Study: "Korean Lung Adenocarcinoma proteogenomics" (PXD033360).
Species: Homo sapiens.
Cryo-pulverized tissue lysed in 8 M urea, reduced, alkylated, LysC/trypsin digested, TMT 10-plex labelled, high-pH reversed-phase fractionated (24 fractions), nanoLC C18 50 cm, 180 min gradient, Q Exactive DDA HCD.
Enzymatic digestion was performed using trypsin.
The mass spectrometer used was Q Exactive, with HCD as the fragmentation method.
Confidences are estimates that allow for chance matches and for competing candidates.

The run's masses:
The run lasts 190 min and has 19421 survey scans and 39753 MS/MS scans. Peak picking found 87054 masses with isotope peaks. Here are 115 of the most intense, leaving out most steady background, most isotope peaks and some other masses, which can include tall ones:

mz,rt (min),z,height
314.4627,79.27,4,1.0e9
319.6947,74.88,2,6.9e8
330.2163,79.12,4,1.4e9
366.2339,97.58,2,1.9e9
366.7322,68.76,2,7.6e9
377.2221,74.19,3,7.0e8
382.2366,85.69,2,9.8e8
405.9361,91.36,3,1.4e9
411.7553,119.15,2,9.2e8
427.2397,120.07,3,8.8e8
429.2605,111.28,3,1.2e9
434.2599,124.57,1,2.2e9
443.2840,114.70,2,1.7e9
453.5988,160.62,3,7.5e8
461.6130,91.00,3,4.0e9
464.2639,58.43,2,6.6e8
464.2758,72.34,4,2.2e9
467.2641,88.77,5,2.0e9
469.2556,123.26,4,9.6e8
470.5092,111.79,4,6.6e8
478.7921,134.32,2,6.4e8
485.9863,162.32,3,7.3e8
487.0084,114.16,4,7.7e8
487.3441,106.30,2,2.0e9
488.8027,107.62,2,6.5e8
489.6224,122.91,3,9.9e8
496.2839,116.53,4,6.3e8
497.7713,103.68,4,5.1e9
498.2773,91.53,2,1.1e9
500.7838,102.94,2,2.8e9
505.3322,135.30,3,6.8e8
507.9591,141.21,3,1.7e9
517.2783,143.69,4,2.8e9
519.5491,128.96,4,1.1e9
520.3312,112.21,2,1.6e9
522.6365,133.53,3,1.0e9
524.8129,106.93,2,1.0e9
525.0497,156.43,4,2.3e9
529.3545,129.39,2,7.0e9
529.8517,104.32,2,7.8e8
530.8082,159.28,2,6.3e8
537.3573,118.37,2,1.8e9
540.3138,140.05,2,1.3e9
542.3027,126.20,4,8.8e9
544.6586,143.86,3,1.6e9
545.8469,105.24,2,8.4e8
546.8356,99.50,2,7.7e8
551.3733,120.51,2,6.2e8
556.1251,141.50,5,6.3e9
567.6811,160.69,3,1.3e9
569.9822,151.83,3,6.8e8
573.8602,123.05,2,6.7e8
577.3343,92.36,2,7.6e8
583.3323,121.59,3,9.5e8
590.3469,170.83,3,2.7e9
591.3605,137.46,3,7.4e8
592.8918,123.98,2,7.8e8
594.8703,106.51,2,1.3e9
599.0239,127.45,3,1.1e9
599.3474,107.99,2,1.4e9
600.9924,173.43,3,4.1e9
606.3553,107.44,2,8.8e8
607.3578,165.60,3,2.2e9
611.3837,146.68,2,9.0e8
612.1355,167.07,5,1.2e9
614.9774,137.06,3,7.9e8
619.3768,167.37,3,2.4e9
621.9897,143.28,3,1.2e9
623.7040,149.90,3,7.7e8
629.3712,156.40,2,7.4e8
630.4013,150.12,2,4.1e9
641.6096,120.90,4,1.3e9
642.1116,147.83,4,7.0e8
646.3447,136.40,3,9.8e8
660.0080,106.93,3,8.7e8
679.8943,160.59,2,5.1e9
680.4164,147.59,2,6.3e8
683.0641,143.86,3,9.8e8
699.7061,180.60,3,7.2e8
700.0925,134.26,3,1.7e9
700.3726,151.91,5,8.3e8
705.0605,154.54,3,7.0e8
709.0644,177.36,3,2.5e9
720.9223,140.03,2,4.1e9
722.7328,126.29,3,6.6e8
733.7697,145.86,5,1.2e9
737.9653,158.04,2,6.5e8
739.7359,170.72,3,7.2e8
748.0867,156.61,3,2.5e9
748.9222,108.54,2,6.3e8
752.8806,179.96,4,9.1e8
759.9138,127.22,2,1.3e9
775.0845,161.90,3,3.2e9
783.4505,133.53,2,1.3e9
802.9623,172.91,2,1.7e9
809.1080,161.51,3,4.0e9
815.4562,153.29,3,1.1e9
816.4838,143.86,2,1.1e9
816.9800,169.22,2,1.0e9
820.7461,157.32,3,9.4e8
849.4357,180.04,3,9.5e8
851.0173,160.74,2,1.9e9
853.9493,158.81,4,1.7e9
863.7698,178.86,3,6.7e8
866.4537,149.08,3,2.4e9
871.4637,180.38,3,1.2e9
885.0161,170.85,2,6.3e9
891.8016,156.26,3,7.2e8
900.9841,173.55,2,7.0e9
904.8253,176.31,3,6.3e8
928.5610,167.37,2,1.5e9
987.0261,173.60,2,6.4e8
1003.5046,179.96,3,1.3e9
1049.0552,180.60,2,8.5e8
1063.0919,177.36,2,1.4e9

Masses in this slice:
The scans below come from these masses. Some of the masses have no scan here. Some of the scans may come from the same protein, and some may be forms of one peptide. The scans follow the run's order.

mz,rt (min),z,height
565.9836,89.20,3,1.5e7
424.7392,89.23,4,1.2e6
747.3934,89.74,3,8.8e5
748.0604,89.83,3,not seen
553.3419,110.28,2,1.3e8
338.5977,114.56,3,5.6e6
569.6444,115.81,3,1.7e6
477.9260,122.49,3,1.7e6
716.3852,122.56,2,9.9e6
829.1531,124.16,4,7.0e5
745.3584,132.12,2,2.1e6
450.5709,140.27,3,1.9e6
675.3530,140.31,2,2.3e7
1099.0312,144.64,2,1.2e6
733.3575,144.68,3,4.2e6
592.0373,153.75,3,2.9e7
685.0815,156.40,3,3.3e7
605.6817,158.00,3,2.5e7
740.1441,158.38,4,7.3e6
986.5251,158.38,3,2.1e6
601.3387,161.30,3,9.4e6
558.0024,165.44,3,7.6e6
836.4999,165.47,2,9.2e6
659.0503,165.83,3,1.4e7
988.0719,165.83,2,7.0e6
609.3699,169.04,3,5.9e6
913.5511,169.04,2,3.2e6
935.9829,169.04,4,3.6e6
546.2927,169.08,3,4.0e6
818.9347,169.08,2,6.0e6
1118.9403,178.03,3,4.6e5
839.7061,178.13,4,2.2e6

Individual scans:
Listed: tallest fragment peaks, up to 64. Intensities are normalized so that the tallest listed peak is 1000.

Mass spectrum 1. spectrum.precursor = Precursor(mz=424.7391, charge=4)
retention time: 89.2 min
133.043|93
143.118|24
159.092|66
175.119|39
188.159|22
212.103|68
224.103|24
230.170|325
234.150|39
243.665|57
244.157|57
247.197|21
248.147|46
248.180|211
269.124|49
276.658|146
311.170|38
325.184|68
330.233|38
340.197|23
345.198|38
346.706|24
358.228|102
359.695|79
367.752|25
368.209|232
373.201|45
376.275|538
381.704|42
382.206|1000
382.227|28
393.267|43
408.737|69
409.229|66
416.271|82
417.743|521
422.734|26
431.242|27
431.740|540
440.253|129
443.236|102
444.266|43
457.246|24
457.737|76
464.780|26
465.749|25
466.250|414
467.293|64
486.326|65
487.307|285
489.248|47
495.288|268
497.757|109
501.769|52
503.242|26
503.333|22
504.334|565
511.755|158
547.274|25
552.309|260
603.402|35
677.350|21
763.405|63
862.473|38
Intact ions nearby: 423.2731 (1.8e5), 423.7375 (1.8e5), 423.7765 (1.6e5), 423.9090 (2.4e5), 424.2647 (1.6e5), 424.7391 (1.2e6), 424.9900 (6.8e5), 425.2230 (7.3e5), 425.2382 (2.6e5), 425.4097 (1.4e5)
Interpreted peaks: y1 +K[+229.1629] = 376.275 | y2 +Q = 504.334 | y3 +V = 603.402 | y5²⁺ +C[+57.0215]A = 417.743 | b1 +[+229.1629]-Q = 358.228 | b2 +H = 495.288 | b2²⁺ = 248.147 | b3 +G = 552.309 | b3²⁺ = 276.658 | b4²⁺ +P = 325.184 | b5 +N = 763.405 | b5²⁺ = 382.206 | b6 +V = 862.473 | b6²⁺ = 431.740 | b7²⁺ +C[+57.0215] = 511.755 | b8²⁺ +A = 547.274 | y2-H2O = 486.326 | y2-NH3 = 487.307 | y2-NH3²⁺ = 244.157 | y5-NH3²⁺ = 409.229 | b5-H2O²⁺ = 373.201 | b6-H2O²⁺ = 422.734 | b7-NH3²⁺ = 503.242 | a1 = 330.233 | a2 = 467.293 | int. PN = 212.103 | int. GPN = 269.124 | int. PNV = 311.170 | immonium C(cam) = 133.043 | tag ion = 230.170
Matches:
1) [+229.1629]-QHGPNVC[+57.0215]AVQK[+229.1629] (99%)
Protein: Transforming growth factor-beta-induced protein ig-h3 (TGFBI, Q15582)

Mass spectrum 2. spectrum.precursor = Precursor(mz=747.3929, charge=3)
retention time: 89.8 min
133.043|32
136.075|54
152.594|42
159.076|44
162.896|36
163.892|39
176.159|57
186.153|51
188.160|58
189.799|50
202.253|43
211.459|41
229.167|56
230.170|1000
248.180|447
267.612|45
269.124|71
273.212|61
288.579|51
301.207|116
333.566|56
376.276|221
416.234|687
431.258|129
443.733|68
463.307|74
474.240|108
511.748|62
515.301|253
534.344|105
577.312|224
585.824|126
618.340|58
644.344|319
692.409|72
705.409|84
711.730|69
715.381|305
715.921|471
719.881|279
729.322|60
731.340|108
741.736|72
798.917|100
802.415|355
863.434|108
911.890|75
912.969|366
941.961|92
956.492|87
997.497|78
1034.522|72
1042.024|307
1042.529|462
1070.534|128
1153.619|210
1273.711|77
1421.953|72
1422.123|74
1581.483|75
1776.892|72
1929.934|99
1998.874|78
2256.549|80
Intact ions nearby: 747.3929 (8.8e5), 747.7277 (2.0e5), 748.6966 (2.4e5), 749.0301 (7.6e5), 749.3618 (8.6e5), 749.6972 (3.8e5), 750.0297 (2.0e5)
Interpreted peaks: y1 +K[+229.1629] = 376.276 | y2 +S = 463.307 | y4 +QN = 705.409 | y5²⁺ +R = 431.258 | y8²⁺ +PPD = 585.824 | y11²⁺ +PGN = 719.881 | y13²⁺ +AS = 798.917 | y14²⁺ +E = 863.434 | y15²⁺ +V = 912.969 | b1 +[+229.1629]-A = 301.207 | b2 +D = 416.234 | b3 +V = 515.301 | b4 +E = 644.344 | b5 +A = 715.381 | b6 +S = 802.415 | b8 +PG = 956.492 | b9 +N = 1070.534 | y8-NH3 = 1153.619 | y8-NH3²⁺ = 577.312 | a1 = 273.212 | a9 = 1042.529 | int. AS = 159.076 | int. PGN = 269.124 | tag ion = 230.170
Matches:
1) [+229.1629]-ADVEASPGNPPDRQNSK[+229.1629] (99%)
Protein: Transmembrane protein 51 (TMEM51, Q9NW97)

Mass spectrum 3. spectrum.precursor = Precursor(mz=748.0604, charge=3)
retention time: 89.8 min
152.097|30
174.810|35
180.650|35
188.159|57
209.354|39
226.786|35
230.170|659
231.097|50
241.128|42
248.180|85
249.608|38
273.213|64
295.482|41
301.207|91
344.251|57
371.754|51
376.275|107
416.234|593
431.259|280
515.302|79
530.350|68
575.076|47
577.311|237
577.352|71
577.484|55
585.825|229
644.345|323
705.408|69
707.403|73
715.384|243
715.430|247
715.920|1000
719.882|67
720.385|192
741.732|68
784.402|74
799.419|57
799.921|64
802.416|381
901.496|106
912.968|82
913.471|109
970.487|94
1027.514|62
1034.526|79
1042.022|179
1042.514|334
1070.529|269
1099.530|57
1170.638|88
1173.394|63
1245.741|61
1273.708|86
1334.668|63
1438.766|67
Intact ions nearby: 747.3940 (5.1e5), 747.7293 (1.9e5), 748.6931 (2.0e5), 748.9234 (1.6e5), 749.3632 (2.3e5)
Interpreted peaks: y1 +K[+229.1629] = 376.275 | y3 +NS = 577.352 | y4 +Q = 705.408 | y5²⁺ +R = 431.259 | y8 +PPD = 1170.638 | y8²⁺ = 585.825 | y11 +PGN = 1438.766 | y11²⁺ = 719.882 | y15²⁺ = 912.968 | y16²⁺ +D = 970.487 | b1 +[+229.1629]-A = 301.207 | b2 +D = 416.234 | b3 +V = 515.302 | b4 +E = 644.345 | b5 +A = 715.384 | b6 +S = 802.416 | b9 +PGN = 1070.529 | y8-NH3²⁺ = 577.311 | b6-H2O = 784.402 | a1 = 273.213 | tag ion = 230.170 | y11²⁺+i = 720.385 | y15²⁺+i = 913.471
Matches:
1) [+229.1629]-ADVEASPGNPPDRQNSK[+229.1629] with an M+2 precursor (99%)
Protein: Transmembrane protein 51 (TMEM51, Q9NW97)

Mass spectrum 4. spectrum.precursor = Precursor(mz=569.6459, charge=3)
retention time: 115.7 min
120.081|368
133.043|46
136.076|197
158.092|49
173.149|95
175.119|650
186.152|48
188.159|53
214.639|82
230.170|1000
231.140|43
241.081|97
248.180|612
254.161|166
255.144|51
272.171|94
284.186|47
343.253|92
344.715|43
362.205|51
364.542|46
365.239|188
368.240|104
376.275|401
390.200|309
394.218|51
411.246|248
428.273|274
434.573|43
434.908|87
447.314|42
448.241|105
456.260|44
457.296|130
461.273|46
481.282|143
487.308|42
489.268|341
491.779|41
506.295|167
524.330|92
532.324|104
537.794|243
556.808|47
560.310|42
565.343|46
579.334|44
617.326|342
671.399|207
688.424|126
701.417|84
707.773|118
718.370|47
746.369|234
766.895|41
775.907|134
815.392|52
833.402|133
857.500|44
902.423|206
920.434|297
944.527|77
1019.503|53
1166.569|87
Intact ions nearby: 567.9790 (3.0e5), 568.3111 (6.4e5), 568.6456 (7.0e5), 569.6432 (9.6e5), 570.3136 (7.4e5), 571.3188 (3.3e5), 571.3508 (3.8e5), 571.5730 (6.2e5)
Interpreted peaks: y1 +R = 175.119 | y3 +PR = 428.273 | y3²⁺ = 214.639 | y5 +FI = 688.424 | y5²⁺ = 344.715 | y8²⁺ +SSV = 481.282 | b1 +[+229.1629]-C[+57.0215] = 390.200 | b2 +V = 489.268 | b3 +Q = 617.326 | b4 +E = 746.369 | b5 +S = 833.402 | b6 +S = 920.434 | b7 +V = 1019.503 | b8 +F = 1166.569 | y1-NH3 = 158.092 | y3-NH3 = 411.246 | y4-NH3 = 524.330 | y5-NH3 = 671.399 | y7-NH3 = 857.500 | y8-NH3 = 944.527 | b5-H2O = 815.392 | b6-H2O = 902.423 | a1 = 362.205 | a2 = 461.273 | a4 = 718.370 | int. PR = 254.161 | immonium F = 120.081 | immonium C(cam) = 133.043 | tag ion = 230.170
Matches:
1) [+229.1629]-C[+57.0215]VQESSVFIPRR (99%)
Protein: C-X-C motif chemokine 13 (CXCL13, O43927)

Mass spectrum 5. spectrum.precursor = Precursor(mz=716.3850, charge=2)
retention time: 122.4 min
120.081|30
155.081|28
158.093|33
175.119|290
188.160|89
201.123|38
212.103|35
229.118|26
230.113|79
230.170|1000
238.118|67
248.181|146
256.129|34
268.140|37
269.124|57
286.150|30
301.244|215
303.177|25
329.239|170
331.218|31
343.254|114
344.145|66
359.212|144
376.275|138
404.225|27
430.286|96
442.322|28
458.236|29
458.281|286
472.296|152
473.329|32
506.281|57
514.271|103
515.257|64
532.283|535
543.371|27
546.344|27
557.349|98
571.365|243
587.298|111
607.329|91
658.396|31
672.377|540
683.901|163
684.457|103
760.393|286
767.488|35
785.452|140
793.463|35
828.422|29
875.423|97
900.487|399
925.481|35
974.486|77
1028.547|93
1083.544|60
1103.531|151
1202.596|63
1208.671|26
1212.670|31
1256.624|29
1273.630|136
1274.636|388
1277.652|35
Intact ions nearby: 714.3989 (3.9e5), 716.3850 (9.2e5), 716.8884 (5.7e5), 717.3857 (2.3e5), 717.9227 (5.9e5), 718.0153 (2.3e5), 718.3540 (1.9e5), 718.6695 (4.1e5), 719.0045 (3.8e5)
Interpreted peaks: y1 +R = 175.119 | y2 +Q = 303.177 | y3 +T = 404.225 | y4 +Q = 532.283 | y6 +LD = 760.393 | y7 +D = 875.423 | y8 +V = 974.486 | y9 +E = 1103.531 | b1 +[+229.1629]-V = 329.239 | b2 +E = 458.281 | b3 +V = 557.349 | b4 +D = 672.377 | b6 +LD = 900.487 | b7 +Q = 1028.547 | y1-NH3 = 158.093 | y2-NH3 = 286.150 | y4-H2O = 514.271 | y4-NH3 = 515.257 | a1 = 301.244 | a2 = 430.286 | int. EV-CO = 201.123 | int. QT-H2O = 212.103 | int. EV = 229.118 | int. QT = 230.113 | int. EVD = 344.145 | tag ion = 230.170
Matches:
1) [+229.1629]-VEVDLDQTQR (99%)
Protein: Polypeptide N-acetylgalactosaminyltransferase 5 (GALNT5, Q7Z7M9)

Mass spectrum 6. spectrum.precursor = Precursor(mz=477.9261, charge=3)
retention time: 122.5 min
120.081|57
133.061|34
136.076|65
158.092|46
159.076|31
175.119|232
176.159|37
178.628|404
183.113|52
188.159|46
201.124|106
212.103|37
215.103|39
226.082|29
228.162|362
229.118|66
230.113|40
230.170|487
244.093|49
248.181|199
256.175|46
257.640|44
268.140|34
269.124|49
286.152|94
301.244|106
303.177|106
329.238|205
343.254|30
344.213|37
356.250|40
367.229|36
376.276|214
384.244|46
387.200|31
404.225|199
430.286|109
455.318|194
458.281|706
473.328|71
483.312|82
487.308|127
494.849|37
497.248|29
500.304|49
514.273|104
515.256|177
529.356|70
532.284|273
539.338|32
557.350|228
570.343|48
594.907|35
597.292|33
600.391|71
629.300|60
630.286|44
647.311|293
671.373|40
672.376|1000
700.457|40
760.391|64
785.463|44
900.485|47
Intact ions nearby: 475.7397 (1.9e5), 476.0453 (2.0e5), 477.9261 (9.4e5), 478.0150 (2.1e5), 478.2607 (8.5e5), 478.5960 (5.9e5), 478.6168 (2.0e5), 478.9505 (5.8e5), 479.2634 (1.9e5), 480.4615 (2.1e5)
Same neutral mass as scan 5, in a different charge state and at about the same time. Recurring here: that scan's b3, b4, b6, y1, y2, y3, y4 and y6.
Interpreted peaks: y1 +R = 175.119 | y2 +Q = 303.177 | y3 +T = 404.225 | y4 +Q = 532.284 | y5 +D = 647.311 | y6 +L = 760.391 | b1 +[+229.1629]-V = 329.238 | b2 +E = 458.281 | b3 +V = 557.350 | b4 +D = 672.376 | b5 +L = 785.463 | b6 +D = 900.485 | y1-NH3 = 158.092 | y2-NH3 = 286.152 | y3-NH3 = 387.200 | y4-H2O = 514.273 | y4-NH3 = 515.256 | y4-H2O²⁺ = 257.640 | y5-H2O = 629.300 | y5-NH3 = 630.286 | b3-H2O = 539.338 | a1 = 301.244 | a2 = 430.286 | a3 = 529.356 | int. EV-CO = 201.124 | int. QT-H2O = 212.103 | int. VD = 215.103 | int. EV = 229.118 | int. QT = 230.113 | int. DQ = 244.093 | tag ion = 230.170
Matches:
1) [+229.1629]-VEVDLDQTQR (99%)
Protein: Polypeptide N-acetylgalactosaminyltransferase 5 (GALNT5, Q7Z7M9)

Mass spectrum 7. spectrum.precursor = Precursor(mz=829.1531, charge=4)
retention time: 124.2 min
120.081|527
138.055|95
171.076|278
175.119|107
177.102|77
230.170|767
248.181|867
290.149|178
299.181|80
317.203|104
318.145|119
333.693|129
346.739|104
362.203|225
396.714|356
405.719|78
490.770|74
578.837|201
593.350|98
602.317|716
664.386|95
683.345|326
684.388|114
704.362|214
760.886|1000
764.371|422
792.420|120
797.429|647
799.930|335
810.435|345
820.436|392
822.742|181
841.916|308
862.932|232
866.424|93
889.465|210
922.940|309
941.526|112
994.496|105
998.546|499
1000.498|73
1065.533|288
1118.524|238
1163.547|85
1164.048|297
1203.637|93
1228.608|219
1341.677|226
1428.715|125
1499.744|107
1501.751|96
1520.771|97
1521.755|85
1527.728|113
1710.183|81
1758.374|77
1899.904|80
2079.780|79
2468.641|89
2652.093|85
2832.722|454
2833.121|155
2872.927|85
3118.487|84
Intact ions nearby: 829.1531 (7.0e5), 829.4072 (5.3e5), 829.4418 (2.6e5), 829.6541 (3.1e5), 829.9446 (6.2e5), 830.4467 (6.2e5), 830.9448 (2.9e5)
Interpreted peaks: nothing assigned
Matches: unidentified

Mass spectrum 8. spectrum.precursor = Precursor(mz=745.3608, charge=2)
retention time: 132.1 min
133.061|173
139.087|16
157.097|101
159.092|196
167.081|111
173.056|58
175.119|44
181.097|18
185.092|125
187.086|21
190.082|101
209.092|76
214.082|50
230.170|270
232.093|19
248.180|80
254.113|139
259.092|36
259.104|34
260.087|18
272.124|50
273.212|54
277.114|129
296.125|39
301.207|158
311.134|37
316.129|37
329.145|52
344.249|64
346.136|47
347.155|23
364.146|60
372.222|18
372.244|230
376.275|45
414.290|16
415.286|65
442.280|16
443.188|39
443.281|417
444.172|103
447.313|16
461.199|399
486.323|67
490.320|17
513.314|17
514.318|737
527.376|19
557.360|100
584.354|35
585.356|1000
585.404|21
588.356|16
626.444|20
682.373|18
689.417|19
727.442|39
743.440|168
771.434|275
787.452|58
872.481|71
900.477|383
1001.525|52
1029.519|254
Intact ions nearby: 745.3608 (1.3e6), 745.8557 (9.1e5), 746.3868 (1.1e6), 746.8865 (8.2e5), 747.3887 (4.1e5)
Interpreted peaks: y1 +N = 133.061 | y2 +G = 190.082 | y3 +S = 277.114 | y4 +S = 364.146 | y5 +P = 461.199 | b1 +[+229.1629]-A = 301.207 | b2 +A = 372.244 | b3 +A = 443.281 | b4 +A = 514.318 | b5 +A = 585.356 | b6 +W = 771.434 | b7 +E = 900.477 | b8 +E = 1029.519 | y2-NH3 = 173.056 | y3-H2O = 259.104 | y3-NH3 = 260.087 | y4-H2O = 346.136 | y5-H2O = 443.188 | y5-NH3 = 444.172 | a1 = 273.212 | a2 = 344.249 | a3 = 415.286 | a4 = 486.323 | a5 = 557.360 | a6 = 743.440 | a7 = 872.481 | a8 = 1001.525 | int. PS-CO = 157.097 | int. PS-H2O = 167.081 | int. PS = 185.092 | int. SSG-H2O = 214.082 | int. SSG = 232.093 | int. PSS-H2O = 254.113 | int. EE = 259.092 | int. PSS = 272.124 | int. WE = 316.129 | int. PSSG = 329.145 | immonium W = 159.092 | tag ion = 230.170
Matches:
1) [+229.1629]-AAAAAWEEPSSGN (99%)
Protein: Protein RCC2 (RCC2, Q9P258)

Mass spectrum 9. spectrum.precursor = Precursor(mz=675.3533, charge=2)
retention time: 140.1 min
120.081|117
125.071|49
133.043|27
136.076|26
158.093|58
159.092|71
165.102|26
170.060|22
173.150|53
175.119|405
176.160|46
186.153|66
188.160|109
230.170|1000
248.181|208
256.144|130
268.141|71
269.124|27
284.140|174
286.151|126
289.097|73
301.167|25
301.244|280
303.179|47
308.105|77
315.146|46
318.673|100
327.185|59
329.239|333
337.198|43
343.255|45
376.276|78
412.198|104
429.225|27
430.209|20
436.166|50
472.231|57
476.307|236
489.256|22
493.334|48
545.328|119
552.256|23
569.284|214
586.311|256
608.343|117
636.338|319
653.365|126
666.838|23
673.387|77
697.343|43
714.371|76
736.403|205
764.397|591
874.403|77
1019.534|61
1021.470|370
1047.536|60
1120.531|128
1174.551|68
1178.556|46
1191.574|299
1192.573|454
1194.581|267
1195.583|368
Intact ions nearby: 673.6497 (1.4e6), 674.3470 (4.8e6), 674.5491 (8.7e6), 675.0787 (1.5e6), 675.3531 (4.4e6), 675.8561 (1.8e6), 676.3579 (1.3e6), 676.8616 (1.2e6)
Interpreted peaks: y1 +R = 175.119 | y2 +Q = 303.179 | y3 +W = 489.256 | y4 +P = 586.311 | y5 +Q = 714.371 | y6 +C[+57.0215] = 874.403 | y7 +F = 1021.470 | b1 +[+229.1629]-V = 329.239 | b2 +F = 476.307 | b3 +C[+57.0215] = 636.338 | b4 +Q = 764.397 | b6 +PW = 1047.536 | y1-NH3 = 158.093 | y2-NH3 = 286.151 | y3-NH3 = 472.231 | y4-NH3 = 569.284 | y5-NH3 = 697.343 | a1 = 301.244 | a3 = 608.343 | a4 = 736.403 | a6 = 1019.534 | precursor-NH3²⁺ = 666.838 | int. PW-CO = 256.144 | int. PW = 284.140 | int. C[+57.0215]Q = 289.097 | int. FC[+57.0215] = 308.105 | int. WQ = 315.146 | int. QPW = 412.198 | int. FC[+57.0215]Q = 436.166 | immonium F = 120.081 | immonium C(cam) = 133.043 | immonium W = 159.092 | tag ion = 230.170
Matches:
1) [+229.1629]-VFC[+57.0215]QPWQR (99%)
Protein: Complement factor I (CFI, P05156)

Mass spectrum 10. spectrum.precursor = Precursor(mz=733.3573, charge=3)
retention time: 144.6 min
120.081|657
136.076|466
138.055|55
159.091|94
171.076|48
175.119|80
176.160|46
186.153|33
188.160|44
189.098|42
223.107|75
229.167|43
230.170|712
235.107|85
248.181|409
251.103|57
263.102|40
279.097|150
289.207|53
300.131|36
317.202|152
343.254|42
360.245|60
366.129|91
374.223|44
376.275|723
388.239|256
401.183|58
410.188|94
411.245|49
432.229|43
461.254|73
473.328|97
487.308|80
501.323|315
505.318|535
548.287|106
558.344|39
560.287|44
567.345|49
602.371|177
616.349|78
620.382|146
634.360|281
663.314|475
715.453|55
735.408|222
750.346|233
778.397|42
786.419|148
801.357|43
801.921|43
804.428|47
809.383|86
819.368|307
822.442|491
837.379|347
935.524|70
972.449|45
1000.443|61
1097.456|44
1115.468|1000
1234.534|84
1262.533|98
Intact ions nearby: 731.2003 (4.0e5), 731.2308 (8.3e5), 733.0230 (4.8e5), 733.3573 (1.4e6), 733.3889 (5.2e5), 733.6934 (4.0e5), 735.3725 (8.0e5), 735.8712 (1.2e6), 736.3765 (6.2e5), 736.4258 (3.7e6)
Interpreted peaks: y1 +K[+229.1629] = 376.275 | y2 +E = 505.318 | y3 +E = 634.360 | y4 +T = 735.408 | y5 +S = 822.442 | y6 +L = 935.524 | b1 +[+229.1629]-S = 317.202 | b2 +G = 374.223 | b3 +S = 461.254 | b4 +S = 548.287 | b5 +D = 663.314 | b6 +S = 750.346 | b7 +S = 837.379 | b8 +Y = 1000.443 | b9 +D = 1115.468 | b10 +F = 1262.533 | y2-H2O = 487.308 | y3-H2O = 616.349 | y5-H2O = 804.428 | b7-H2O = 819.368 | b9-H2O = 1097.456 | a1 = 289.207 | a7 = 809.383 | a8 = 972.449 | a10 = 1234.534 | int. SY-CO = 223.107 | int. DF-CO = 235.107 | int. SY = 251.103 | int. DF = 263.102 | int. YD = 279.097 | int. SYD = 366.129 | immonium F = 120.081 | immonium Y = 136.076 | tag ion = 230.170
Matches:
1) [+229.1629]-SGSSDSSYDFLSTEEK[+229.1629] with an M+1 precursor (99%)
Protein: Specifically androgen-regulated gene protein (SARG, Q9BW04)

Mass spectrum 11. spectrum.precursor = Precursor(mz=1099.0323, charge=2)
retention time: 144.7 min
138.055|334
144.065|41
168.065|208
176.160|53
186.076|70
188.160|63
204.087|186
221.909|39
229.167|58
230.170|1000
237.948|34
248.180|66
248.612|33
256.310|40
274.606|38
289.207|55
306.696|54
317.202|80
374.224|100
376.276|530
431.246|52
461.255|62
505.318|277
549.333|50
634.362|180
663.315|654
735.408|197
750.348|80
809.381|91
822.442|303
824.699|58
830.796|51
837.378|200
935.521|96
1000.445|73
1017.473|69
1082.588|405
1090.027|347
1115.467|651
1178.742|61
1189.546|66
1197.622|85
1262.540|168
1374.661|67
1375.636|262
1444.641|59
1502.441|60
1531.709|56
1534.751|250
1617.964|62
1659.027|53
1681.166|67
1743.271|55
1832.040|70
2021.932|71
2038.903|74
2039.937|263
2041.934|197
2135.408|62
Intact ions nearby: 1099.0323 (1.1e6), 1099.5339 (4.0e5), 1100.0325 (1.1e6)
Interpreted peaks: y1 +K[+229.1629] = 376.276 | y2 +E = 505.318 | y3 +E = 634.362 | y4 +T = 735.408 | y5 +S = 822.442 | y6 +L = 935.521 | y7 +F = 1082.588 | y8 +D = 1197.622 | y11 +SSY = 1534.751 | b1 +[+229.1629]-S = 317.202 | b2 +G = 374.224 | b3 +S = 461.255 | b5 +SD = 663.315 | b6 +S = 750.348 | b7 +S = 837.378 | b8 +Y = 1000.445 | b9 +D = 1115.467 | b10 +F = 1262.540 | b11 +L = 1375.636 | b12-H2O = 1444.641 | a1 = 289.207 | a7 = 809.381 | precursor-H2O²⁺ = 1090.027 | tag ion = 230.170
Matches:
1) [+229.1629]-SGSSDSSYDFLSTEEK[+229.1629] (99%)
Protein: Specifically androgen-regulated gene protein (SARG, Q9BW04)

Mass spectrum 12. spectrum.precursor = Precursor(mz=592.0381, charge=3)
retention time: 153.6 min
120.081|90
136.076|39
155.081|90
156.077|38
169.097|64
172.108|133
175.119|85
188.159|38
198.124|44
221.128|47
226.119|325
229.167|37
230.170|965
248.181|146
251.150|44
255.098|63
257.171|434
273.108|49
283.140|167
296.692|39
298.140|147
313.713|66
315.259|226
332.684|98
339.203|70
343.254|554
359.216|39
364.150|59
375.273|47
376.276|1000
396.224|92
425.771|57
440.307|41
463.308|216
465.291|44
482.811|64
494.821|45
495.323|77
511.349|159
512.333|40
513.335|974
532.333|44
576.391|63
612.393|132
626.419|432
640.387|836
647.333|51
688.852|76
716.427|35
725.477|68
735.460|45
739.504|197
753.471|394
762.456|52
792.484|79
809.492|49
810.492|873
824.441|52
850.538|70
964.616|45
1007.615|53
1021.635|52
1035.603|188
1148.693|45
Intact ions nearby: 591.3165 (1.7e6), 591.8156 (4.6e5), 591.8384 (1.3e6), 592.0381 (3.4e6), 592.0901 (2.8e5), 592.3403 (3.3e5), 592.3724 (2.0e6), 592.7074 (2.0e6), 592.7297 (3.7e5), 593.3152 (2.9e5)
Interpreted peaks: y1 +K[+229.1629] = 376.276 | y2 +H = 513.335 | y2²⁺ = 257.171 | y3 +L = 626.419 | y3²⁺ = 313.713 | y4 +L = 739.504 | y6 +PQ = 964.616 | y6²⁺ = 482.811 | y7 +G = 1021.635 | y11²⁺ = 716.427 | b1 +[+229.1629]-L = 343.254 | b2 +P = 440.307 | b3 +A = 511.349 | b4 +E = 640.387 | b5 +L = 753.471 | b6 +G = 810.492 | b8 +PQ = 1035.603 | b9 +L = 1148.693 | y2-H2O = 495.323 | y5-NH3 = 850.538 | y5-NH3²⁺ = 425.771 | b5-H2O = 735.460 | b6-H2O = 792.484 | a1 = 315.259 | a4 = 612.393 | a5 = 725.477 | a8 = 1007.615 | int. GP = 155.081 | int. PA = 169.097 | int. PQ-CO = 198.124 | int. PQ = 226.119 | int. LH = 251.150 | int. GPQ = 283.140 | int. PAE = 298.140 | int. PQL = 339.203 | int. LGPQ = 396.224 | tag ion = 230.170
Matches:
1) [+229.1629]-LPAELGPQLLHK[+229.1629] (99%)
Protein: COMM domain-containing protein 8 (COMMD8, Q9NX08)

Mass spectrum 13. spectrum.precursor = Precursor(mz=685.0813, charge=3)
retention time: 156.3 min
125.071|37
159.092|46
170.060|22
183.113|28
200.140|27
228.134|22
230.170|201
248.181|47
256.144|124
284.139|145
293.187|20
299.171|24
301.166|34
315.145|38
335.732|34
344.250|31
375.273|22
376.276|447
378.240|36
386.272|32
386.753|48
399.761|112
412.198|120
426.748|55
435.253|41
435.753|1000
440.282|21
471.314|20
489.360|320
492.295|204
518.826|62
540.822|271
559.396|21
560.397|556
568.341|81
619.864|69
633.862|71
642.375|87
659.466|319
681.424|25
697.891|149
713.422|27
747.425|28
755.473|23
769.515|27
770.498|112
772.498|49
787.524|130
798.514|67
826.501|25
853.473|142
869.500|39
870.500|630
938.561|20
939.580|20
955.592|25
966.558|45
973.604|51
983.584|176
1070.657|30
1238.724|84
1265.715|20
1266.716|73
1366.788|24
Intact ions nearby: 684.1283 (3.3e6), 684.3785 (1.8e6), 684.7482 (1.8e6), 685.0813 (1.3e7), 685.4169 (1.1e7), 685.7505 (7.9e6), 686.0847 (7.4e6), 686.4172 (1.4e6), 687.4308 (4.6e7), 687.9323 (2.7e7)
Interpreted peaks: y1 +K[+229.1629] = 376.276 | y2 +I = 489.360 | y3 +A = 560.397 | y4 +V = 659.466 | y5 +Q = 787.524 | y6 +W = 973.604 | y7 +P = 1070.657 | b1 +[+229.1629]-R = 386.272 | b3²⁺ +AQ = 293.187 | b5 +LG = 755.473 | b5²⁺ = 378.240 | b6 +D = 870.500 | b6²⁺ = 435.753 | b7 +L = 983.584 | b7²⁺ = 492.295 | b8²⁺ +P = 540.822 | b9 +W = 1266.716 | b9²⁺ = 633.862 | b10²⁺ +Q = 697.891 | b11²⁺ +V = 747.425 | y5-NH3 = 770.498 | b2-NH3 = 440.282 | b3-NH3 = 568.341 | b4-NH3 = 681.424 | b6-NH3 = 853.473 | b6-H2O²⁺ = 426.748 | b7-NH3 = 966.558 | a7 = 955.592 | a9 = 1238.724 | int. QV-CO = 200.140 | int. QV = 228.134 | int. PW-CO = 256.144 | int. PW = 284.139 | int. QLG = 299.171 | int. WQ = 315.145 | int. PWQ = 412.198 | immonium W = 159.092 | tag ion = 230.170
Matches:
1) [+229.1629]-RAQLGDLPWQVAIK[+229.1629] (99%)
Protein: Complement factor I (CFI, P05156)

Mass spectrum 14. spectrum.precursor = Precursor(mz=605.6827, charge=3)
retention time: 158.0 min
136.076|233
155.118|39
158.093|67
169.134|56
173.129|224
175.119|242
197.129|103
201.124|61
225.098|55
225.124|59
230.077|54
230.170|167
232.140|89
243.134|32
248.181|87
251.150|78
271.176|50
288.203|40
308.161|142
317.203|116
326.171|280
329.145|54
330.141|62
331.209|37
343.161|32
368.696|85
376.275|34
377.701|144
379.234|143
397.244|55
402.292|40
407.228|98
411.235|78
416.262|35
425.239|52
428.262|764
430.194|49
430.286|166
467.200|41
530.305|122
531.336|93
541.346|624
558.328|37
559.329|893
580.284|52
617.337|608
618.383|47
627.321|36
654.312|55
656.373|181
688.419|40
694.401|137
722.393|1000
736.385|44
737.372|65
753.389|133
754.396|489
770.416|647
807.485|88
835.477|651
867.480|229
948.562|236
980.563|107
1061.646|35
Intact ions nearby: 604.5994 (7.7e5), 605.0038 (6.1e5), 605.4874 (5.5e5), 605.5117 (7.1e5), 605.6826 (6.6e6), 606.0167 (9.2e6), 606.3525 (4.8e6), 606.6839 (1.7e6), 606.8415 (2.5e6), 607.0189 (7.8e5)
Interpreted peaks: y1 +R = 175.119 | y2 +L = 288.203 | y3 +Q = 416.262 | y4 +N = 530.305 | y5 +S = 617.337 | y6 +H = 754.396 | y6²⁺ = 377.701 | y7 +L = 867.480 | y8 +L = 980.563 | b1 +[+229.1629]-S = 317.203 | b2 +L = 430.286 | b3 +E = 559.329 | b4 +Y = 722.393 | b5 +L = 835.477 | b6 +L = 948.562 | b7 +L = 1061.646 | y1-NH3 = 158.093 | y2-NH3 = 271.176 | y6-H2O = 736.385 | y6-NH3 = 737.372 | y6-H2O²⁺ = 368.696 | y7-H2O²⁺ = 425.239 | a2 = 402.292 | a3 = 531.336 | a4 = 694.401 | a5 = 807.485 | int. HS = 225.098 | int. LE-H2O = 225.124 | int. LE = 243.134 | int. LH = 251.150 | int. SNQ = 330.141 | int. HSNQ = 467.200 | immonium Y = 136.076 | tag ion = 230.170
Matches:
1) [+229.1629]-SLEYLLLHSNQLR (99%)
Protein: Podocan (PODN, Q7Z5L7)

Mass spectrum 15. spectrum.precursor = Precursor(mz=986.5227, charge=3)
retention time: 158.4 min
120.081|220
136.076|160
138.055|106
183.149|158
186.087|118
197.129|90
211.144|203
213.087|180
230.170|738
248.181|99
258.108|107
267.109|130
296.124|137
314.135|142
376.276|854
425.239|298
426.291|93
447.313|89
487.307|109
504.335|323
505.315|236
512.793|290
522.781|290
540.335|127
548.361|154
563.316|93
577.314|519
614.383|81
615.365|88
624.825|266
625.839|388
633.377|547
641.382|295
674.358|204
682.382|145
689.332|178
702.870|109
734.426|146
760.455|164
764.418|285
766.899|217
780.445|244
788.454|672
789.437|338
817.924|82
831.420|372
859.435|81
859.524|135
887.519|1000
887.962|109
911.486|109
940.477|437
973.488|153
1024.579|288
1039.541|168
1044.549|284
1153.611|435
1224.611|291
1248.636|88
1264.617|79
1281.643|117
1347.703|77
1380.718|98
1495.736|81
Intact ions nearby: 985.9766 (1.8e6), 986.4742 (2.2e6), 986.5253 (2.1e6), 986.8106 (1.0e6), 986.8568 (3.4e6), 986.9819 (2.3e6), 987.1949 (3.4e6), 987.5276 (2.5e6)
Interpreted peaks: y1 +K[+229.1629] = 376.276 | y2 +E = 505.315 | y3 +Q = 633.377 | y4 +F = 780.445 | y5 +C[+57.0215] = 940.477 | y6 +V = 1039.541 | y8 +QN = 1281.643 | y9 +V = 1380.718 | y10 +D = 1495.736 | b2 +[+229.1629]-PV = 426.291 | b3 +N = 540.335 | b4 +T = 641.382 | b5 +F = 788.454 | b6 +V = 887.519 | b7 +H = 1024.579 | b7²⁺ = 512.793 | b8 +E = 1153.611 | b8²⁺ = 577.314 | b9²⁺ +P = 625.839 | b10²⁺ +L = 682.382 | b12²⁺ +VD = 789.437 | y2-H2O = 487.307 | y3-H2O = 615.365 | y8-NH3 = 1264.617 | a5 = 760.455 | a6 = 859.524 | int. PL-CO = 183.149 | int. PL = 211.144 | int. QE = 258.108 | int. HE = 267.109 | int. PLVD = 425.239 | immonium F = 120.081 | tag ion = 230.170
Matches:
1) [+229.1629]-PVNTFVHEPLVDVQNVC[+57.0215]FQEK[+229.1629] (99%)
Protein: Ribonuclease pancreatic (RNASE1, P07998)

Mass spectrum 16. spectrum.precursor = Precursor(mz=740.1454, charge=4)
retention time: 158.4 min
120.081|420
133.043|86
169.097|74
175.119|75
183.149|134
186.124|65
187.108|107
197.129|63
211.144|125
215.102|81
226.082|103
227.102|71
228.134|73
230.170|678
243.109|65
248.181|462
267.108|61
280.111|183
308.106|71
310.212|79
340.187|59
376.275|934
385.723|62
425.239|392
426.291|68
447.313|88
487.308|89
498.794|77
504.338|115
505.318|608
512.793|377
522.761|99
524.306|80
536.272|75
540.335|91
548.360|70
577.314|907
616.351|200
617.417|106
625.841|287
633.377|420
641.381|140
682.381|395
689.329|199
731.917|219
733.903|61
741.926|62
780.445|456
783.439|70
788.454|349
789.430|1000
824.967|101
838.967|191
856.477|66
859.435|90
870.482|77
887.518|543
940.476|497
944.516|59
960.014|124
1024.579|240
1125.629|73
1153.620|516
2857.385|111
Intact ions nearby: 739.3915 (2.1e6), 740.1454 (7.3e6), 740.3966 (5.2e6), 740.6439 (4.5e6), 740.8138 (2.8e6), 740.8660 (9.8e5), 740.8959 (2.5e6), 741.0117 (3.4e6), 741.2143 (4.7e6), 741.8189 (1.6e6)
Same neutral mass as scan 15, at another charge and at about the same time. The peaks in common include scan 15's b9²⁺, b10²⁺, b12²⁺, y1, y2, y3, y4 and y5.
Interpreted peaks: y1 +K[+229.1629] = 376.275 | y2 +E = 505.318 | y3 +Q = 633.377 | y4 +F = 780.445 | y5 +C[+57.0215] = 940.476 | b2 +[+229.1629]-PV = 426.291 | b3 +N = 540.335 | b4 +T = 641.381 | b5 +F = 788.454 | b6 +V = 887.518 | b7 +H = 1024.579 | b7²⁺ = 512.793 | b8 +E = 1153.620 | b8²⁺ = 577.314 | b9²⁺ +P = 625.841 | b10²⁺ +L = 682.381 | b11²⁺ +V = 731.917 | b12²⁺ +D = 789.430 | b13²⁺ +V = 838.967 | b15²⁺ +QN = 960.014 | y2-H2O = 487.308 | y3-NH3 = 616.351 | a8 = 1125.629 | int. PL-CO = 183.149 | int. VD-CO = 187.108 | int. PL = 211.144 | int. VD = 215.102 | int. EP = 227.102 | int. VQ = 228.134 | int. QN = 243.109 | int. HE = 267.108 | int. C[+57.0215]F-CO = 280.111 | int. C[+57.0215]F = 308.106 | int. PLV = 310.212 | int. EPL = 340.187 | int. PLVD = 425.239 | int. PLVDV = 524.306 | immonium F = 120.081 | immonium C(cam) = 133.043 | tag ion = 230.170
Matches:
1) [+229.1629]-PVNTFVHEPLVDVQNVC[+57.0215]FQEK[+229.1629] (99%)
Protein: Ribonuclease pancreatic (RNASE1, P07998)

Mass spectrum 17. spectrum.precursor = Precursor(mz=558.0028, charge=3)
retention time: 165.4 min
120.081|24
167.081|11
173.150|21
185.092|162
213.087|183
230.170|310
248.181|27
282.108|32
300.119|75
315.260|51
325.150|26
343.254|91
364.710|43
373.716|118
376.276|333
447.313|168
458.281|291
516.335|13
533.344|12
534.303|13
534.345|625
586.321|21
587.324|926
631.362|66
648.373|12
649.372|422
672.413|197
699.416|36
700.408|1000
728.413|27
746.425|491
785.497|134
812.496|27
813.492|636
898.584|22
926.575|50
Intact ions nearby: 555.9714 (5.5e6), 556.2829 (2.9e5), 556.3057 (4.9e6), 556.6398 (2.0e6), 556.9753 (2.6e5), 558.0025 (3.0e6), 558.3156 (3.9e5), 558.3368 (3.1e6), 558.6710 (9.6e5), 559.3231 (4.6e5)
Interpreted peaks: y1 +K[+229.1629] = 376.276 | y2 +A = 447.313 | y3 +S = 534.345 | y4 +D = 649.372 | y5 +P = 746.425 | y5²⁺ = 373.716 | b1 +[+229.1629]-I = 343.254 | b2 +D = 458.281 | b3 +E = 587.324 | b4 +L = 700.408 | b5 +L = 813.492 | b6 +I = 926.575 | y3-H2O = 516.335 | y4-H2O = 631.362 | y5-H2O = 728.413 | y5-H2O²⁺ = 364.710 | a1 = 315.260 | a4 = 672.413 | a5 = 785.497 | a6 = 898.584 | int. PD-CO = 185.092 | int. PD = 213.087 | int. PDS-H2O = 282.108 | int. PDS = 300.119 | tag ion = 230.170
Matches:
1) [+229.1629]-IDELLIPDSAK[+229.1629] (99%)
Protein: Transforming growth factor-beta-induced protein ig-h3 (TGFBI, Q15582)

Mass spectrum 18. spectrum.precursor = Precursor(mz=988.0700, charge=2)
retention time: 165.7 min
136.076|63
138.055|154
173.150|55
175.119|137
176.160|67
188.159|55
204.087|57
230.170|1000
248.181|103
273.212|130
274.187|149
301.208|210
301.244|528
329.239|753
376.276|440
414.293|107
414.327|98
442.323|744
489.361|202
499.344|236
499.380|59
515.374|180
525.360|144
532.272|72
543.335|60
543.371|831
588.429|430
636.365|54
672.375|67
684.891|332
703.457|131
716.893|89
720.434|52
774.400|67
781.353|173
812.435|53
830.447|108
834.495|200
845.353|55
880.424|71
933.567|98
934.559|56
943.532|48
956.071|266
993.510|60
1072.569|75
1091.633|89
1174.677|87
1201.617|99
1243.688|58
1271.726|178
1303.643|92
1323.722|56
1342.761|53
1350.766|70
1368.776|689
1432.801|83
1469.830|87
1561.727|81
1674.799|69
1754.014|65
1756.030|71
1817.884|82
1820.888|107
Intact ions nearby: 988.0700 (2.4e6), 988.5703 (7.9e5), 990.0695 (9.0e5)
Interpreted peaks: y1 +K[+229.1629] = 376.276 | y2 +L = 489.361 | y3 +V = 588.429 | y4 +D = 703.457 | y5 +M = 834.495 | y6 +V = 933.567 | y8 +GT = 1091.633 | y11²⁺ +PPM[+15.9949] = 716.893 | b1 +[+229.1629]-V = 329.239 | b2 +L = 442.323 | b3 +T = 543.371 | y9-CH4SO = 1174.677 | y10-CH4SO = 1271.726 | y11-CH4SO = 1368.776 | y11-CH4SO²⁺ = 684.891 | y12-CH4SO = 1469.830 | b3-H2O = 525.360 | b11-CH4SO = 1323.722 | a1 = 301.244 | a2 = 414.327 | a3 = 515.374 | precursor-CH4SO²⁺ = 956.071 | tag ion = 230.170
Matches:
1) [+229.1629]-VLTPPM[+15.9949]GTVMDVLK[+229.1629] (99%)
Protein: Transforming growth factor-beta-induced protein ig-h3 (TGFBI, Q15582)

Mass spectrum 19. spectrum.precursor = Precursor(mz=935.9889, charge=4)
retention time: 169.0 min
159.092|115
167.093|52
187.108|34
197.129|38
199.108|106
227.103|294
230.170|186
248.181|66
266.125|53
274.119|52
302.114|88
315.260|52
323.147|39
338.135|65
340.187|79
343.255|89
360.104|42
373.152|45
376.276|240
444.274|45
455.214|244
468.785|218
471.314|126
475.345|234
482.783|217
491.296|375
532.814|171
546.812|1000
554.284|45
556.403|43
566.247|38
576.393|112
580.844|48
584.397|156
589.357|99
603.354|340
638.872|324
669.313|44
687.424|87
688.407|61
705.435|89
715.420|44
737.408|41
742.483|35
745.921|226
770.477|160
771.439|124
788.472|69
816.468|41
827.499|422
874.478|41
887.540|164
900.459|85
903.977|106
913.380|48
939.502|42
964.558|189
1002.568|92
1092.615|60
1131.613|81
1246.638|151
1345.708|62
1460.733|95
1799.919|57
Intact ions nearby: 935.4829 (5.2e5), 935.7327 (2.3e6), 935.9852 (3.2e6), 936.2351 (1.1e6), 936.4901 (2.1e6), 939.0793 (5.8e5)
Interpreted peaks: y1 +K[+229.1629] = 376.276 | y2 +V = 475.345 | y3 +T = 576.393 | y4 +E = 705.435 | b1 +[+229.1629]-I = 343.255 | b2 +Q = 471.314 | b3 +L = 584.397 | b4 +W = 770.477 | b5 +G = 827.499 | b6 +H = 964.558 | b6²⁺ = 482.783 | b7 +Q = 1092.615 | b7²⁺ = 546.812 | b8²⁺ +I = 603.354 | b9²⁺ +A = 638.872 | b10²⁺ +V = 688.407 | b11²⁺ +D = 745.921 | b13²⁺ +WA = 874.478 | y4-H2O = 687.424 | y5-CH4SO = 788.472 | y6-CH4SO = 887.540 | y7-CH4SO = 1002.568 | y8-CH4SO = 1131.613 | y9-CH4SO = 1246.638 | y10-CH4SO = 1345.708 | y11-CH4SO = 1460.733 | y14-CH4SO = 1799.919 | b11-NH3²⁺ = 737.408 | a1 = 315.260 | a3 = 556.403 | a4 = 742.483 | int. EP-CO = 199.108 | int. EP = 227.103 | int. HQ = 266.125 | int. DW-CO = 274.119 | int. DW = 302.114 | int. GHQ = 323.147 | int. PEI = 340.187 | int. DED = 360.104 | int. DWA = 373.152 | int. PEID = 455.214 | int. PEIDV = 554.284 | int. PEIDVD = 669.313 | immonium W = 159.092 | tag ion = 230.170
Matches:
1) [+229.1629]-IQLWGHQIAVDWAEPEIDVDEDVM[+15.9949]ETVK[+229.1629] with an M+1 precursor (80%)
2) [+229.1629]-IQLWGHQIAVDWAEP[+15.9949]EIDVDEDVMETVK[+229.1629] with an M+1 precursor (10%)
Positional isomers that this scan does not fully resolve.
Protein: RNA-binding protein 47 (RBM47, A0AV96)

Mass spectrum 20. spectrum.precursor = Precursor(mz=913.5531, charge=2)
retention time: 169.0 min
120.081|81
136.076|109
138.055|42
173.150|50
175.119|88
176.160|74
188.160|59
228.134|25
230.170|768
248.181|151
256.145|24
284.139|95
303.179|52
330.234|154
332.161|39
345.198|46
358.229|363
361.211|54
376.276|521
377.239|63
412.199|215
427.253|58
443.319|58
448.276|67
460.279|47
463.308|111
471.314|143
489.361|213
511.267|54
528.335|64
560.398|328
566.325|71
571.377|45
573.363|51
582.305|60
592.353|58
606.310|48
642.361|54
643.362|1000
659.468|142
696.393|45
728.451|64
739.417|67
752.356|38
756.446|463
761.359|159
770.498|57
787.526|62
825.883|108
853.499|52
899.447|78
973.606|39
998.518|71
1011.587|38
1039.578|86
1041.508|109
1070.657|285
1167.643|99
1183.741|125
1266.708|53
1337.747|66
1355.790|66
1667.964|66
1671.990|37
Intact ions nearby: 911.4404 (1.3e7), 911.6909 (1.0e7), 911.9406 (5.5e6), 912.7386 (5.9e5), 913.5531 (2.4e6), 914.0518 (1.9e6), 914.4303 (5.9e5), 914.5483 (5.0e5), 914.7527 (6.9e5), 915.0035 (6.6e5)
Relative to scan 13, this peptide measures about 227.13 Da lighter. Shared peaks include scan 13's y1, y2, y3, y4, y5, y6 and y7. Moved by the same mass: that scan's b5 to 528.335 (b3 here), b6 to 643.362 (b4 here), b7 to 756.446 (b5 here), b9 to 1039.578 (b7 here).
Interpreted peaks: y1 +K[+229.1629] = 376.276 | y2 +I = 489.361 | y3 +A = 560.398 | y4 +V = 659.468 | y5 +Q = 787.526 | y6 +W = 973.606 | y7 +P = 1070.657 | y8 +L = 1183.741 | y10 +GD = 1355.790 | b1 +[+229.1629]-Q = 358.229 | b2 +L = 471.314 | b3 +G = 528.335 | b4 +D = 643.362 | b5 +L = 756.446 | b6 +P = 853.499 | b7 +W = 1039.578 | b8 +Q = 1167.643 | b9 +V = 1266.708 | b10 +A = 1337.747 | y5-NH3 = 770.498 | b5-NH3 = 739.417 | a1 = 330.234 | a2 = 443.319 | a5 = 728.451 | a7 = 1011.587 | int. QV = 228.134 | int. PW-CO = 256.145 | int. PW = 284.139 | int. PWQ = 412.199 | int. PWQV = 511.267 | int. PWQVA = 582.305 | tag ion = 230.170
Matches:
1) [+229.1629]-QLGDLPWQVAIK[+229.1629] (99%)
Protein: Complement factor I (CFI, P05156)

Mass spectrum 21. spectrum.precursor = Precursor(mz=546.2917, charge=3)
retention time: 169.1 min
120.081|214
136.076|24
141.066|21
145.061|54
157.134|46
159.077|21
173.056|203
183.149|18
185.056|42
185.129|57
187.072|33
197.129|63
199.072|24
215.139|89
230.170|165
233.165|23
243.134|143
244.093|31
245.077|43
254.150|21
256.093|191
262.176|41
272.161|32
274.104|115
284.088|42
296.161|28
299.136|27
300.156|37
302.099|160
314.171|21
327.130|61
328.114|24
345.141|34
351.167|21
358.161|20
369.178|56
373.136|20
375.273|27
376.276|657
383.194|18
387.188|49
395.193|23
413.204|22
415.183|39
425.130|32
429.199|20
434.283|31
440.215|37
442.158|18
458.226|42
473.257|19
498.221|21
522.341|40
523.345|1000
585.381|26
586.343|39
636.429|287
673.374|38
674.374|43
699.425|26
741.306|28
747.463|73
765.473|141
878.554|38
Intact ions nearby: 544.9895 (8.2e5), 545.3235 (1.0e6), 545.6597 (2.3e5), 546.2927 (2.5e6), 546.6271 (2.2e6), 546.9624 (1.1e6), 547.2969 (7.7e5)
Interpreted peaks: y1 +K[+229.1629] = 376.276 | y2 +F = 523.345 | y2²⁺ = 262.176 | y3 +I = 636.429 | y4 +E = 765.473 | y5 +L = 878.554 | b2 +GD = 173.056 | b3 +E = 302.099 | b4 +L = 415.183 | y4-H2O = 747.463 | b3-H2O = 284.088 | b8-H2O = 741.306 | a2 = 145.061 | a3 = 274.104 | a4 = 387.188 | int. SA-H2O = 141.066 | int. LA-CO = 157.134 | int. SA = 159.077 | int. LA = 185.129 | int. AD = 187.072 | int. EL-CO = 215.139 | int. EL = 243.134 | int. DE = 245.077 | int. SAL-H2O = 254.150 | int. SAL = 272.161 | int. ELA-H2O = 296.161 | int. LAD = 300.156 | int. ELA = 314.171 | int. ADSA = 345.141 | int. DEL = 358.161 | int. DELA = 429.199 | immonium F = 120.081 | tag ion = 230.170
Matches:
1) GDELADSALEIFK[+229.1629] (99%)
Protein: Transforming growth factor-beta-induced protein ig-h3 (TGFBI, Q15582)

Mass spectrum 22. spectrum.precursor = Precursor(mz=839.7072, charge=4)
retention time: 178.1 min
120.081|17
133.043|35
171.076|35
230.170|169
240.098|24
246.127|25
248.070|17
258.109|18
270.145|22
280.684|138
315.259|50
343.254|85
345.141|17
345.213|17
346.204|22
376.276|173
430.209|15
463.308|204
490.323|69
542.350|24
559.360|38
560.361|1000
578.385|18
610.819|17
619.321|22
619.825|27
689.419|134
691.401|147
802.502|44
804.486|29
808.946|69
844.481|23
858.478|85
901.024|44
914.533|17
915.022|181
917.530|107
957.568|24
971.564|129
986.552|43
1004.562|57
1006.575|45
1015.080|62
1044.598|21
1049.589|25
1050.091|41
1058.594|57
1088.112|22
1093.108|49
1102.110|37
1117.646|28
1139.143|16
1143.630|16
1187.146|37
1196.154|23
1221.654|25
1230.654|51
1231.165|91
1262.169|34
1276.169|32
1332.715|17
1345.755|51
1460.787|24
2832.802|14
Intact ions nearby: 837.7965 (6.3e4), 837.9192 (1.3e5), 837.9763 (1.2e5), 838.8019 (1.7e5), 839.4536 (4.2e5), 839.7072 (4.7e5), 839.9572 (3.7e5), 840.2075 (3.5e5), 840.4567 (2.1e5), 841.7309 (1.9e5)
Interpreted peaks: y1 +K[+229.1629] = 376.276 | y2 +S = 463.308 | y3 +P = 560.361 | y3²⁺ = 280.684 | y4 +M = 691.401 | y4²⁺ = 346.204 | y5 +L = 804.486 | b1 +[+229.1629]-I = 343.254 | b2 +F = 490.323 | b4 +AQ = 689.419 | b5 +L = 802.502 | b6 +D = 917.530 | b7 +S = 1004.562 | b8 +I = 1117.646 | b10 +ID = 1345.755 | b11 +D = 1460.787 | b12²⁺ +R = 808.946 | b13²⁺ +V = 858.478 | b14²⁺ +I = 915.022 | b15²⁺ +L = 971.564 | b16²⁺ +S = 1015.080 | b17²⁺ +S = 1058.594 | b18²⁺ +S = 1102.110 | b20²⁺ +TS = 1196.154 | b21²⁺ +C[+57.0215] = 1276.169 | b22²⁺ +L = 1332.715 | y3-H2O = 542.350 | b7-H2O = 986.552 | b16-NH3²⁺ = 1006.575 | b17-H2O²⁺ = 1049.589 | b17-NH3²⁺ = 1050.091 | b18-H2O²⁺ = 1093.108 | b19-H2O²⁺ = 1143.630 | b20-H2O²⁺ = 1187.146 | a1 = 315.259 | int. SC[+57.0215] = 248.070 | immonium F = 120.081 | immonium C(cam) = 133.043 | tag ion = 230.170
Matches:
1) [+229.1629]-IFAQLDSIIDDRVILSSSTSC[+57.0215]LMPSK[+229.1629] with an M+1 precursor (99%)
Protein: Lambda-crystallin homolog (CRYL1, Q9Y2S2)

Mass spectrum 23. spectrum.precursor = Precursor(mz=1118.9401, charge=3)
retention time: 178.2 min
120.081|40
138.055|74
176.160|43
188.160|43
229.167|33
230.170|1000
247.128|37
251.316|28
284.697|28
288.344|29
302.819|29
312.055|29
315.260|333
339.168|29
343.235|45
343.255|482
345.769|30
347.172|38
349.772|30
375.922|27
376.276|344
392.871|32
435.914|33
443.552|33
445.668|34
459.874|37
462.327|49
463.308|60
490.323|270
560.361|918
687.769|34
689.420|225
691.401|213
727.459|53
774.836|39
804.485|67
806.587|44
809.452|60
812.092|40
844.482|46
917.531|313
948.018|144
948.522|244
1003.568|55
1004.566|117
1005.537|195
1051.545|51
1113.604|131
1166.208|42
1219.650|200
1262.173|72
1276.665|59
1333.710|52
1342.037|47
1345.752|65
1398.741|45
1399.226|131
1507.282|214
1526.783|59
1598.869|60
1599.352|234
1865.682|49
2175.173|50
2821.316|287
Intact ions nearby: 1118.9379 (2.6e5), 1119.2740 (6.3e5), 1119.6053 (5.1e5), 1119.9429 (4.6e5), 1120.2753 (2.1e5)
Interpreted peaks: y1 +K[+229.1629] = 376.276 | y2 +S = 463.308 | y3 +P = 560.361 | y4 +M = 691.401 | y5 +L = 804.485 | y7 +SC[+57.0215] = 1051.545 | y12 = 1526.783 | y15²⁺ +RVI = 948.018 | y16²⁺ +D = 1005.537 | y20²⁺ = 1219.650 | y22²⁺ +LD = 1333.710 | b1 +[+229.1629]-I = 343.255 | b2 +F = 490.323 | b4 +AQ = 689.420 | b6 +LD = 917.531 | b7 +S = 1004.566 | b10 +IID = 1345.752 | b12-H2O = 1598.869 | a1 = 315.260 | a2 = 462.327 | int. FAQ = 347.172 | immonium F = 120.081 | tag ion = 230.170 | y15²⁺+i = 948.522
Matches:
1) [+229.1629]-IFAQLDSIIDDRVILSSSTSC[+57.0215]LMPSK[+229.1629] (99%)
Protein: Lambda-crystallin homolog (CRYL1, Q9Y2S2)

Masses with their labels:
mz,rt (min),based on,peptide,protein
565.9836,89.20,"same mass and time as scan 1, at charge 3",[+229.1629]-QHGPNVC[+57.0215]AVQK[+229.1629],TGFBI
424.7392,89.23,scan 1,[+229.1629]-QHGPNVC[+57.0215]AVQK[+229.1629],TGFBI
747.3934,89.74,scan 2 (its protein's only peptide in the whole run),[+229.1629]-ADVEASPGNPPDRQNSK[+229.1629],TMEM51 (rests on one peptide)
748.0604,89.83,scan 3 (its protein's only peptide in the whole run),[+229.1629]-ADVEASPGNPPDRQNSK[+229.1629] with an M+2 precursor,TMEM51 (rests on one peptide)
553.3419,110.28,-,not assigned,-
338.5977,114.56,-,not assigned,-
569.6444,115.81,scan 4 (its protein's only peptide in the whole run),[+229.1629]-C[+57.0215]VQESSVFIPRR,CXCL13 (rests on one peptide)
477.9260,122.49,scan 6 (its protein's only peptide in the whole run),[+229.1629]-VEVDLDQTQR,GALNT5 (rests on one peptide)
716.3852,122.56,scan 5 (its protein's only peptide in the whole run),[+229.1629]-VEVDLDQTQR,GALNT5 (rests on one peptide)
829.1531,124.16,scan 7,not assigned,-
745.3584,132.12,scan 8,[+229.1629]-AAAAAWEEPSSGN,RCC2
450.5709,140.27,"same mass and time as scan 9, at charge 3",[+229.1629]-VFC[+57.0215]QPWQR,CFI
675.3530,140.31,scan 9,[+229.1629]-VFC[+57.0215]QPWQR,CFI
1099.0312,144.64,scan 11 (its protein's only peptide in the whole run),[+229.1629]-SGSSDSSYDFLSTEEK[+229.1629],SARG (rests on one peptide)
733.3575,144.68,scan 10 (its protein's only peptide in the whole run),[+229.1629]-SGSSDSSYDFLSTEEK[+229.1629] with an M+1 precursor,SARG (rests on one peptide)
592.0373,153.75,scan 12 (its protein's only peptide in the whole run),[+229.1629]-LPAELGPQLLHK[+229.1629],COMMD8 (rests on one peptide)
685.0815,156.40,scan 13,[+229.1629]-RAQLGDLPWQVAIK[+229.1629],CFI
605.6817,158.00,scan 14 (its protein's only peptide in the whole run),[+229.1629]-SLEYLLLHSNQLR,PODN (rests on one peptide)
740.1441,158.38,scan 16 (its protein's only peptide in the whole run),[+229.1629]-PVNTFVHEPLVDVQNVC[+57.0215]FQEK[+229.1629],RNASE1 (rests on one peptide)
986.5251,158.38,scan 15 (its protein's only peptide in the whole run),[+229.1629]-PVNTFVHEPLVDVQNVC[+57.0215]FQEK[+229.1629],RNASE1 (rests on one peptide)
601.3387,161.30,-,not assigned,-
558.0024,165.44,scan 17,[+229.1629]-IDELLIPDSAK[+229.1629],TGFBI
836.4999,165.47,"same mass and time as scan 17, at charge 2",[+229.1629]-IDELLIPDSAK[+229.1629],TGFBI
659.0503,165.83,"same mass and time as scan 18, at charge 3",[+229.1629]-VLTPPM[+15.9949]GTVMDVLK[+229.1629],TGFBI
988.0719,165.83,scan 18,[+229.1629]-VLTPPM[+15.9949]GTVMDVLK[+229.1629],TGFBI
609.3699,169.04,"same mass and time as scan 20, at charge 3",[+229.1629]-QLGDLPWQVAIK[+229.1629],CFI
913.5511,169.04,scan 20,[+229.1629]-QLGDLPWQVAIK[+229.1629],CFI
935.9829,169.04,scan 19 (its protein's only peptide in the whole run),[+229.1629]-IQLWGHQIAVDWAEPEIDVDEDVM[+15.9949]ETVK[+229.1629] with an M+1 precursor (site uncertain),RBM47 (rests on one peptide)
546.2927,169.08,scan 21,GDELADSALEIFK[+229.1629],TGFBI
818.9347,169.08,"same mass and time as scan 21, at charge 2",GDELADSALEIFK[+229.1629],TGFBI
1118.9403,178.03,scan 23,[+229.1629]-IFAQLDSIIDDRVILSSSTSC[+57.0215]LMPSK[+229.1629],CRYL1
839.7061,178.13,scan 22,[+229.1629]-IFAQLDSIIDDRVILSSSTSC[+57.0215]LMPSK[+229.1629] with an M+1 precursor,CRYL1

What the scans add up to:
- Scans 1, 17, 18 and 21: 4 peptides of Transforming growth factor-beta-induced protein ig-h3 (TGFBI, Q15582). These scans cover residues 43-53, 367-377, 497-510 and 643-655 of its 683 residues.
- Scans 9, 13 and 20: 3 peptides of Complement factor I (CFI, P05156). These scans cover residues 46-53 and 345-358 of its 583 residues.